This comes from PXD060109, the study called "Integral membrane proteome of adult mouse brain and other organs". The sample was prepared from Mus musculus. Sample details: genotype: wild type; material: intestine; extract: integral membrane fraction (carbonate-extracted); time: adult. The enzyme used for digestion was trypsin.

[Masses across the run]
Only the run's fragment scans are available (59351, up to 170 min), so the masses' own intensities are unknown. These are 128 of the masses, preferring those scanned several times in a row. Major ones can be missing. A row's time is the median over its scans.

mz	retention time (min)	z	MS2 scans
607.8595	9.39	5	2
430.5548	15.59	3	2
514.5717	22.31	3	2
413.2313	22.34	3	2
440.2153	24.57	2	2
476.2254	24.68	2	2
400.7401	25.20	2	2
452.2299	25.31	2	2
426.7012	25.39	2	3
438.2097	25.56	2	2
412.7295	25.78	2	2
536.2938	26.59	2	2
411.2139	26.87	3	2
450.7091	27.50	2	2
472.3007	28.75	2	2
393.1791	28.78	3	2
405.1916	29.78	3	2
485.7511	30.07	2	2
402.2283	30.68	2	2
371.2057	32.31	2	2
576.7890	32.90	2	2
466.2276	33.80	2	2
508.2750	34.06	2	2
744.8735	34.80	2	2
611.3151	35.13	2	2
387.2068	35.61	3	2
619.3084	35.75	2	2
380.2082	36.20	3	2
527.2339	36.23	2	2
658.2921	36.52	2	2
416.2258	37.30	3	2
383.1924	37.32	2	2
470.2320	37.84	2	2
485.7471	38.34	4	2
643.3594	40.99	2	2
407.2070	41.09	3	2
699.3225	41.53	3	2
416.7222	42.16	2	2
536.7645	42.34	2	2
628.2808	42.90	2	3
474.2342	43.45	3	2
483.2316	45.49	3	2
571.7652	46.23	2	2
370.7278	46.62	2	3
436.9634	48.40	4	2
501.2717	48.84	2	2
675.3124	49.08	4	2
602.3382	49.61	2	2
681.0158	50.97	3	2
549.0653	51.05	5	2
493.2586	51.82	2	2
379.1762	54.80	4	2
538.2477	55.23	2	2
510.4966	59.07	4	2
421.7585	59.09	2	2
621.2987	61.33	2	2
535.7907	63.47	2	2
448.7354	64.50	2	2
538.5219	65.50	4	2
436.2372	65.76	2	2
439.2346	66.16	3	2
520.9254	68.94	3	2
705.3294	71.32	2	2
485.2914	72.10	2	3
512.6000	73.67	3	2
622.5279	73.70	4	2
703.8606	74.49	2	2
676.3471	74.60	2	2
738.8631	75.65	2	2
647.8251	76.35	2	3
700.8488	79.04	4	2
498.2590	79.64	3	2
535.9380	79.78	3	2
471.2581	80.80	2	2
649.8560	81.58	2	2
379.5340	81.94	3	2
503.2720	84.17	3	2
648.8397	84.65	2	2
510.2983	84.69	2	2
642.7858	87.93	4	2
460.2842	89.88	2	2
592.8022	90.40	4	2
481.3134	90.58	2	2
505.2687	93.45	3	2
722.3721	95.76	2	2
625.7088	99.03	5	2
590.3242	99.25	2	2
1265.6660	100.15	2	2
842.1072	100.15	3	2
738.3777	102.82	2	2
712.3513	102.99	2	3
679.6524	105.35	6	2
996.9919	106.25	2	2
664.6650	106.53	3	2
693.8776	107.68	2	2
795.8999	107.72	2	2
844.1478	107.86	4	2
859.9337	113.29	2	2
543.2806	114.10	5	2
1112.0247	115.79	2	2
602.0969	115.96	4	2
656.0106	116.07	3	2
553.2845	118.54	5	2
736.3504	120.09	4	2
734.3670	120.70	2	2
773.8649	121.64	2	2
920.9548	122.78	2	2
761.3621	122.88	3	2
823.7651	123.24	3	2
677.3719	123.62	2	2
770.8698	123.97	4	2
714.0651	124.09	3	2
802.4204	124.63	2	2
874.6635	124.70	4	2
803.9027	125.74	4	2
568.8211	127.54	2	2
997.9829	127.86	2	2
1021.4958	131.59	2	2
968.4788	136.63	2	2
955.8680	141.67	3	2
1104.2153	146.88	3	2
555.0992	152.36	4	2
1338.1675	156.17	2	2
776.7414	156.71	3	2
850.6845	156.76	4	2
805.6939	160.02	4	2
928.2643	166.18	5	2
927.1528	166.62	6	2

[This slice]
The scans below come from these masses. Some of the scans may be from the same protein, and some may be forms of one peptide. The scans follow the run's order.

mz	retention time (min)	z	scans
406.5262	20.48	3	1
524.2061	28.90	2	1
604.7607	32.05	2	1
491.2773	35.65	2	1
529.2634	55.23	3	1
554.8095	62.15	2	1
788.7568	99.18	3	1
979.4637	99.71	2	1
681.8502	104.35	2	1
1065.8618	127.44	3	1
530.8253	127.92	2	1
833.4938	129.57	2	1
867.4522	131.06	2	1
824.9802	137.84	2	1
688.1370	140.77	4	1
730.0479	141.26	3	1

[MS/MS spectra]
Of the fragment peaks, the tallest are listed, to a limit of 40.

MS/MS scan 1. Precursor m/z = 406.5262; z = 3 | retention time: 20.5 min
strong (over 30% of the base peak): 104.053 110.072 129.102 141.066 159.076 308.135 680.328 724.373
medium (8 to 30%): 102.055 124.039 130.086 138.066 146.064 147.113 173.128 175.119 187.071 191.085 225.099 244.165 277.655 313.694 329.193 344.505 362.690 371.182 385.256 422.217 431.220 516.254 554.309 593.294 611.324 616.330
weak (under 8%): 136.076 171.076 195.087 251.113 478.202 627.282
Sequences that fit:
1. GEP(ox)GHP(ox)GPQGPR (moderate, 75%)
2. something else (very low, 25%)
What each peak is:
- 724.373: y7
- 110.072: imm(H)
- 159.076: a2
- 308.135: internal P(ox)GH
- 344.505: y10³⁺
- 362.690: y7²⁺
- 516.254: y10²⁺
- 187.071: b2
- 175.119: y1
- 102.055: imm(E)
- 431.220: y8²⁺
- 611.324: y6
- 329.193: y3
- 554.309: y5
- 277.655: y5²⁺
- 478.202: internal P(ox)GHP(ox)G
- 195.087: internal GH
- 251.113: internal HP(ox)
- 171.076: internal P(ox)G

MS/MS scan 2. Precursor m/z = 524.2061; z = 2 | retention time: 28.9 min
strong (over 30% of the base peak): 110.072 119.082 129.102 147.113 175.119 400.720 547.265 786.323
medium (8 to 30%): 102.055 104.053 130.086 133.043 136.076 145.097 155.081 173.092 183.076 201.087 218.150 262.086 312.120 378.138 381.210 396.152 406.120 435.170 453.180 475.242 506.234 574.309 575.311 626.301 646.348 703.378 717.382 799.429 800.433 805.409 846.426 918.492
Sequences that fit:
1. TC(cam)C(cam)NMYAK (very high, 99%)
What each peak is:
- 129.102: y1-H2O
- 786.323: y6
- 147.113: y1
- 104.053: imm(M)
- 130.086: y1-NH3
- 406.120: internal C(cam)NM
- 133.043: imm(C(cam))
- 218.150: y2
- 381.210: y3
- 136.076: imm(Y)
- 626.301: y5
- 262.086: b2

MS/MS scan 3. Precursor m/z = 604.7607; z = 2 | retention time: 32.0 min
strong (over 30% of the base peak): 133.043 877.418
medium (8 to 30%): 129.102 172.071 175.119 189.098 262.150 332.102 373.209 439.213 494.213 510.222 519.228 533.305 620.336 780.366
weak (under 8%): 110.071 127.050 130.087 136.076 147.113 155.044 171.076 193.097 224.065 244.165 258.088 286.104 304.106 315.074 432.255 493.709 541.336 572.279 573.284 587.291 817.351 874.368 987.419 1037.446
Sequences that fit:
1. GNC(cam)PC(cam)STGISR (very high, 99%)
What each peak is:
- 877.418: y8
- 133.043: imm(C(cam))
- 439.213: y8²⁺
- 780.366: y7
- 620.336: y6
- 519.228: y9²⁺
- 332.102: b3
- 172.071: b2
- 175.119: y1
- 533.305: y5
- 262.150: y2
- 510.222: y9-H2O²⁺
- 432.255: y4
- 1037.446: y9
- 258.088: internal C(cam)P
- 315.074: b3-NH3
- 155.044: b2-NH3
- 304.106: a3

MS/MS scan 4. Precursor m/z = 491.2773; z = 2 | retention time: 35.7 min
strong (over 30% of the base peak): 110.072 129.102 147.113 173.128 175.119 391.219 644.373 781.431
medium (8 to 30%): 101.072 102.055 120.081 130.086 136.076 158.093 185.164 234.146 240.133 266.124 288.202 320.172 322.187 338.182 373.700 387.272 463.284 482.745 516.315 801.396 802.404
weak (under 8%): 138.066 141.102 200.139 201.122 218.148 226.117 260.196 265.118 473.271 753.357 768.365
Sequences that fit:
1. SIHQEVIR (very high, 99%)
What each peak is:
- 110.072: imm(H)
- 391.219: y6²⁺
- 644.373: y5
- 175.119: y1
- 173.128: a2
- 781.431: y6
- 516.315: y4
- 338.182: b3
- 101.072: imm(Q)
- 102.055: imm(E)
- 320.172: b3-H2O
- 158.093: y1-NH3
- 266.124: internal HQ
- 387.272: y3
- 288.202: y2
- 201.122: b2

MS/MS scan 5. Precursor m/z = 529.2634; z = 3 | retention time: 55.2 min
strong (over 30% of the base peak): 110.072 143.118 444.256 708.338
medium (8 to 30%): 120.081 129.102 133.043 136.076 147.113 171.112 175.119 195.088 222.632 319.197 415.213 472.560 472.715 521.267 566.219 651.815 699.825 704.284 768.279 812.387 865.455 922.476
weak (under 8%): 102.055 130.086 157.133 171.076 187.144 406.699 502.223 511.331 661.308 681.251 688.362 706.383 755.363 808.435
Sequences that fit:
1. GLP(ox)GLRGEEGC(cam)P(ox)GVR (low, 40%)
2. something else (low, 60%)
What each peak is:
- 708.338: y13²⁺
- 143.118: a2
- 444.256: y4
- 175.119: y1
- 472.560: y13³⁺
- 651.815: y12²⁺
- 222.632: y4²⁺
- 699.825: y13-NH3²⁺
- 133.043: imm(C(cam))
- 171.112: b2
- 661.308: y6
- 102.055: imm(E)
- 171.076: internal P(ox)G

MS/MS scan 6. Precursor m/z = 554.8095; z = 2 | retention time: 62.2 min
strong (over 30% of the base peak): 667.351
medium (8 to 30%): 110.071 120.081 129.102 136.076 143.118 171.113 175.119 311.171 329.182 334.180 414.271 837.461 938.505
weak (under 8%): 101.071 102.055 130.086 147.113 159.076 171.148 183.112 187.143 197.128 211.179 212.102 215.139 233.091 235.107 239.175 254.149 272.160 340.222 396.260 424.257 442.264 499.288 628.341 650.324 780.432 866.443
Sequences that fit:
1. GLTGLP(ox)GPAGPR (moderate, 65%)
2. something else (very low, 35%)
What each peak is:
- 667.351: y7
- 311.171: b4-H2O
- 143.118: a2
- 171.113: b2
- 334.180: y7²⁺
- 175.119: y1
- 414.271: a5
- 329.182: b4
- 938.505: y10
- 424.257: b5-H2O
- 197.128: internal LT-H2O
- 272.160: b3
- 215.139: internal LT
- 650.324: y7-NH3
- 159.076: internal TG
- 442.264: b5
- 187.143: internal LT-CO
- 254.149: b3-H2O
- 780.432: b9

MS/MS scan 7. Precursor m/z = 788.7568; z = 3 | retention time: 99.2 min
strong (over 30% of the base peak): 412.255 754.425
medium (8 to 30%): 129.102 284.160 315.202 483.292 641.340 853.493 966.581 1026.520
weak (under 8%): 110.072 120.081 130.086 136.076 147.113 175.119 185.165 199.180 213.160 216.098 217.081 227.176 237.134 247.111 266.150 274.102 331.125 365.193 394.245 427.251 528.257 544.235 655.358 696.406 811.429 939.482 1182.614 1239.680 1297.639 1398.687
Sequences that fit:
1. VHQYLIVITDGVSQDNVAPPAK (very high, 99%)
What each peak is:
- 412.255: y4
- 754.425: b6
- 853.493: b7
- 1026.520: y10
- 641.340: b5
- 315.202: y3
- 483.292: y5
- 966.581: b8
- 129.102: y1-H2O
- 365.193: b3
- 237.134: b2
- 811.429: y8
- 147.113: y1
- 394.245: y4-H2O
- 136.076: imm(Y)
- 274.102: internal TDG
- 110.072: imm(H)
- 1239.680: b11
- 528.257: b4
- 696.406: y7
- 939.482: y9
- 1182.614: y12
- 427.251: b7²⁺
- 216.098: internal SQ
- 130.086: y1-NH3
- 266.150: internal APP
- 213.160: internal IV
- 185.165: internal IV-CO
- 217.081: internal TD
- 331.125: internal SQD
- 227.176: internal LI
- 1297.639: y13
- 199.180: internal LI-CO
- 1398.687: y14

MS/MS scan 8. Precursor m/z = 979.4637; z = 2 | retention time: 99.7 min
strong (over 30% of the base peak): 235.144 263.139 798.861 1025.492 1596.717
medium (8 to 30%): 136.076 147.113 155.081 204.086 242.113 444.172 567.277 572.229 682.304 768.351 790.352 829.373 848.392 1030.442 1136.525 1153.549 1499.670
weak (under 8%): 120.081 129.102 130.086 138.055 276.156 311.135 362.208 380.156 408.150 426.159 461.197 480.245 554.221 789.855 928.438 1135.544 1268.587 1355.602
Sequences that fit:
1. YVVPGSSDQPVFDSGFEK (very high, 99%)
What each peak is:
- 263.139: b2
- 235.144: a2
- 1025.492: y9
- 798.861: y15²⁺
- 1596.717: y15
- 444.172: internal PGSSD
- 567.277: y5
- 136.076: imm(Y)
- 829.373: y7
- 1136.525: y10-NH3
- 572.229: internal PGSSDQ
- 682.304: y6
- 155.081: internal PG
- 242.113: internal PGS
- 790.352: y15-NH3²⁺
- 1153.549: y10
- 1499.670: y14
- 848.392: y16²⁺
- 147.113: y1
- 129.102: y1-H2O
- 1355.602: y12
- 1268.587: y11
- 362.208: b3
- 789.855: y15-H2O²⁺
- 480.245: y4
- 276.156: y2
- 120.081: imm(F)
- 1135.544: y10-H2O
- 130.086: y1-NH3
- 928.438: y8

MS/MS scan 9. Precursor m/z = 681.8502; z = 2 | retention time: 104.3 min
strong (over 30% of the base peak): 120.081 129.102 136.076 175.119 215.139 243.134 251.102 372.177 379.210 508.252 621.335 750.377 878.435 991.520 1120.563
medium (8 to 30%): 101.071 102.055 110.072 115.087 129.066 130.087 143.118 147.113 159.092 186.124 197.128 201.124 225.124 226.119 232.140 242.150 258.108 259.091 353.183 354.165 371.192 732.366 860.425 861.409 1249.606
Sequences that fit:
1. LEELQELEFGR (very high, 99%)
What each peak is:
- 243.134: b2
- 215.139: a2
- 878.435: y7
- 1120.563: y9
- 750.377: y6
- 372.177: b3
- 991.520: y8
- 621.335: y5
- 120.081: imm(F)
- 508.252: y4
- 379.210: y3
- 175.119: y1
- 861.409: y7-NH3
- 102.055: imm(E)
- 232.140: y2
- 259.091: internal EE
- 354.165: b3-H2O
- 1249.606: y10
- 101.071: imm(Q)
- 242.150: internal LQ
- 860.425: y7-H2O
- 371.192: internal ELQ
- 353.183: internal ELQ-H2O
- 258.108: internal QE
- 225.124: b2-H2O
- 732.366: y6-H2O

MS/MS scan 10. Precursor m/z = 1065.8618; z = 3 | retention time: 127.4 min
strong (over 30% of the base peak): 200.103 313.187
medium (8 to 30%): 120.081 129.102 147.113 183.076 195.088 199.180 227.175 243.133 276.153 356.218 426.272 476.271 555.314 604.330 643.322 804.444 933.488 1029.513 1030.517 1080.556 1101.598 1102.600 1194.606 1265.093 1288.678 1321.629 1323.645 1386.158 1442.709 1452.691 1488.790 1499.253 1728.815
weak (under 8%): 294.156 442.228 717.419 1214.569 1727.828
Sequences that fit:
1. AQLLEITNDQDKVFQEENFESLQSLEK (very high, 99%)
What each peak is:
- 200.103: b2
- 313.187: b3
- 183.076: b2-NH3
- 804.444: y7
- 476.271: y4
- 555.314: b5
- 933.488: y8
- 604.330: y5
- 356.218: internal LLE
- 129.102: y1-H2O
- 147.113: y1
- 120.081: imm(F)
- 426.272: b4
- 1194.606: y10
- 227.175: internal LL
- 243.133: internal LE
- 1080.556: y9
- 1452.691: y12
- 199.180: internal LL-CO
- 1323.645: y11
- 276.153: y2
- 294.156: y5-NH3²⁺
- 717.419: y6
- 1727.828: y14

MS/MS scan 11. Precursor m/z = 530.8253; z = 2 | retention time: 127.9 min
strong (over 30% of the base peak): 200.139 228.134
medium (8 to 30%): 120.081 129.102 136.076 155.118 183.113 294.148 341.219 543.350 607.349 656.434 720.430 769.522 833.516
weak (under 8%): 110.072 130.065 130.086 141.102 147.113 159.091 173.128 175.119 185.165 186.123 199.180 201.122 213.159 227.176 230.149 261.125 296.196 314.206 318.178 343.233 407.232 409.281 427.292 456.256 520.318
Sequences that fit:
1. NILLSLLM(ox)K (very high, 99%)
What each peak is:
- 200.139: a2
- 228.134: b2
- 769.522: y7-CH4SO
- 833.516: y7
- 720.430: y6
- 607.349: y5
- 294.148: y2
- 656.434: y6-CH4SO
- 183.113: internal LS-H2O
- 129.102: y1-H2O
- 341.219: b3
- 543.350: y5-CH4SO
- 314.206: internal LLS
- 407.232: y3
- 201.122: internal LS
- 147.113: y1
- 427.292: internal ILLS
- 199.180: internal IL-CO
- 227.176: internal IL
- 296.196: internal LLS-H2O
- 230.149: y2-CH4SO
- 343.233: y3-CH4SO
- 520.318: y4
- 130.086: y1-NH3
- 173.128: internal LS-CO
- 261.125: internal LM(ox)

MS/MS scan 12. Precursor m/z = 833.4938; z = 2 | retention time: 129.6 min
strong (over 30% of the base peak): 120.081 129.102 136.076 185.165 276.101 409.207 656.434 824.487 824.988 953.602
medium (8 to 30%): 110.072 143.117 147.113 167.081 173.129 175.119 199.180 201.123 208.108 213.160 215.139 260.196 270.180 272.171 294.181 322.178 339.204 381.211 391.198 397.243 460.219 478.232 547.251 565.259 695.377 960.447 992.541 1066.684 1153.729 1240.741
Sequences that fit:
1. QPLSSSLPSLPSVLLK (very high, 99%)
What each peak is:
- 953.602: y9
- 824.988: precursor-NH3²⁺
- 824.487: precursor-H2O²⁺
- 409.207: b4-NH3
- 656.434: y6
- 129.102: y1-H2O
- 185.165: internal VL-CO
- 147.113: y1
- 260.196: y2
- 992.541: b10-H2O
- 201.123: internal LS
- 695.377: b7-H2O
- 173.129: internal LS-CO
- 208.108: b2-H2O
- 213.160: internal VL
- 397.243: internal LPSV
- 1153.729: y11
- 322.178: b3-NH3
- 339.204: b3
- 1066.684: y10
- 1240.741: y12

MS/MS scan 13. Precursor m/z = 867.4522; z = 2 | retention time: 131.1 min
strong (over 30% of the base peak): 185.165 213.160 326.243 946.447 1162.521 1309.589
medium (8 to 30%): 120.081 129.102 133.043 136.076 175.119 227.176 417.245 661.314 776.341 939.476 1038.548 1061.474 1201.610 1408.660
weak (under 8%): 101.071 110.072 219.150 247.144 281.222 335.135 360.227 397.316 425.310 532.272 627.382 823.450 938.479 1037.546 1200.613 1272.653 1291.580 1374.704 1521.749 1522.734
Sequences that fit:
1. VLLVFTDGLDEDLER (very high, 99%)
What each peak is:
- 213.160: b2
- 326.243: b3
- 1309.589: y11
- 185.165: a2
- 946.447: y8
- 1162.521: y10
- 1061.474: y9
- 175.119: y1
- 120.081: imm(F)
- 661.314: y5
- 1408.660: y12
- 417.245: y3
- 776.341: y6
- 227.176: internal LL
- 247.144: internal VF
- 425.310: b4
- 1521.749: y13
- 360.227: internal LVF
- 1291.580: y11-H2O
- 219.150: internal VF-CO
- 397.316: a4
- 532.272: y4
Probable co-eluting peptide: EAC(cam)TAYVDFMISVAR, charge 2, m/z 866.91; its peaks: y7 823.450, y8 938.479, y9 1037.546, y10 1200.613

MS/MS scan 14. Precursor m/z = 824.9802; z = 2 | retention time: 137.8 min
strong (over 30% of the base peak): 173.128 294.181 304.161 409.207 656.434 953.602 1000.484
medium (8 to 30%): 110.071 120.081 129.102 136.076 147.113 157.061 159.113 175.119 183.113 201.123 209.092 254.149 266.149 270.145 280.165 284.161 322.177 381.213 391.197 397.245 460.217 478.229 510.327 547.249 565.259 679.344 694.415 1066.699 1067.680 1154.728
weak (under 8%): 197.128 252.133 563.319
Against scan 12, the neutral mass is about 17.03 Da lighter. The peaks in common include scan 12's y1, y6 and y9. Moved by the same mass: scan 12's b3 to 322.177.
Sequences that fit:
1. (pyro)-QPLSSSLPSLPSVLLK (high, 90%)
What each peak is:
- 953.602: y9
- 409.207: b4
- 656.434: y6
- 173.128: internal LS-CO
- 294.181: a3
- 129.102: y1-H2O
- 201.123: internal LS
- 381.213: a4
- 391.197: b4-H2O
- 284.161: internal PSV
- 478.229: b5-H2O
- 397.245: internal LPSV
- 565.259: b6-H2O
- 147.113: y1
- 510.327: internal PSVLL
- 209.092: b2
- 322.177: b3
- 183.113: internal LS-H2O
- 266.149: internal PSV-H2O

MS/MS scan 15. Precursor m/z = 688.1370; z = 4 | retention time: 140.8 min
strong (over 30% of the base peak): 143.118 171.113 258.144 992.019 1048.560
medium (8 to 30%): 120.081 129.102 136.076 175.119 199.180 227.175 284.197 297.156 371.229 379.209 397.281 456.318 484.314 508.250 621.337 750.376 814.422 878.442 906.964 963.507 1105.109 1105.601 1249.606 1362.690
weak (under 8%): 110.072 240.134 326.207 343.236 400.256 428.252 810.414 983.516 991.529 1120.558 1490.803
Relative to scan 9, this peptide measures about 1386.83 Da heavier. The peaks in common include that scan's y3, y4, y5, y6, y7, y8, y9 and y10.
Sequences that fit:
1. GLSGLLLIGLGGAHKLEELQELEFGR (very high, 99%)
What each peak is:
- 143.118: a2
- 992.019: y18²⁺
- 171.113: b2
- 1048.560: y19²⁺
- 258.144: b3
- 1105.601: y20²⁺+i
- 621.337: y5
- 199.180: internal LL-CO
- 120.081: imm(F)
- 906.964: y16²⁺
- 750.376: y6
- 878.442: y7
- 371.229: internal KLE
- 227.175: internal LL
- 1362.690: y11
- 379.209: y3
- 508.250: y4
- 1105.109: y20²⁺
- 284.197: internal GLL
- 963.507: y17²⁺
- 297.156: b4-H2O
- 814.422: y13²⁺
- 175.119: y1
- 1249.606: y10
- 397.281: internal GLLL
- 991.529: y8
- 983.516: y18-NH3²⁺
- 400.256: a5
- 110.072: imm(H)
- 1120.558: y9
- 240.134: b3-H2O
- 428.252: b5

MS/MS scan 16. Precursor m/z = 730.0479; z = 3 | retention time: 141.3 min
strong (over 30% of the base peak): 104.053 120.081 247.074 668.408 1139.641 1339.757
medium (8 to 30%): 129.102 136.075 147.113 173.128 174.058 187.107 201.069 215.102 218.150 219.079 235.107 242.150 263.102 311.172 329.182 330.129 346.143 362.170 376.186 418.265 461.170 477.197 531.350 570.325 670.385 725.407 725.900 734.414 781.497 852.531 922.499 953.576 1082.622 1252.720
Sequences that fit:
1. MDVDFLQSLGETAIHLSLAK (very high, 99%)
What each peak is:
- 247.074: b2
- 1139.641: y11
- 104.053: imm(M)
- 668.408: y6
- 120.081: imm(F)
- 1339.757: y13
- 219.079: a2
- 725.900: y14-NH3²⁺
- 953.576: y9
- 263.102: internal DF
- 418.265: y4
- 461.170: b4
- 330.129: internal DVD
- 1252.720: y12
- 242.150: internal LQ
- 376.186: internal DFL
- 852.531: y8
- 725.407: y14-H2O²⁺
- 346.143: b3
- 362.170: internal VDF
- 781.497: y7
- 531.350: y5
- 147.113: y1
- 570.325: y11²⁺
- 235.107: internal DF-CO
- 129.102: y1-H2O
- 218.150: y2
- 670.385: y13²⁺
- 215.102: internal DV
- 477.197: internal DVDF
- 1082.622: y10
- 187.107: internal DV-CO
- 329.182: internal LQS
- 311.172: internal LQS-H2O
- 734.414: y14²⁺

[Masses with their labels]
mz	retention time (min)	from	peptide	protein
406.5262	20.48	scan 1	GEP(ox)GHP(ox)GPQGPR (uncertain)	Col6a4, if the peptide is right
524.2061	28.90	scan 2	TC(cam)C(cam)NMYAK	Col6a4
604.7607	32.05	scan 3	GNC(cam)PC(cam)STGISR	Col6a4
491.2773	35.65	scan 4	SIHQEVIR	Col6a4
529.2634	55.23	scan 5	GLP(ox)GLRGEEGC(cam)P(ox)GVR (only a guess)	Col6a4, if the peptide is right
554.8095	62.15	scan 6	GLTGLP(ox)GPAGPR (uncertain)	Col6a4, if the peptide is right
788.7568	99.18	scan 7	VHQYLIVITDGVSQDNVAPPAK	Col6a4
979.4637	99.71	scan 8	YVVPGSSDQPVFDSGFEK	Col6a4
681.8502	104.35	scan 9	LEELQELEFGR	Col6a4
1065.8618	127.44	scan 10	AQLLEITNDQDKVFQEENFESLQSLEK	Col6a4
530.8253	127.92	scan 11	NILLSLLM(ox)K	Col6a4
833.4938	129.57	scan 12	QPLSSSLPSLPSVLLK	Col6a4
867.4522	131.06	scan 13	VLLVFTDGLDEDLER	Col6a4
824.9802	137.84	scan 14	(pyro)-QPLSSSLPSLPSVLLK	Col6a4
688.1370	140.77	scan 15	GLSGLLLIGLGGAHKLEELQELEFGR	Col6a4
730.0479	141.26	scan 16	MDVDFLQSLGETAIHLSLAK	Col6a4

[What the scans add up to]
- Scans 2, 3, 4, 7, 8, 9, 10, 11, 12, 13, 14, 15 and 16: 12 peptides of Collagen alpha-4(VI) chain (Col6a4, A2AX52). These scans cover residues 1009-1016, 1130-1151, 1171-1197, 1261-1278, 1298-1317, 1320-1334, 1346-1371, 1377-1392, 1401-1408, 1759-1769 and 1797-1805 of its 2309 residues. Scans 1, 5 and 6 may belong here too.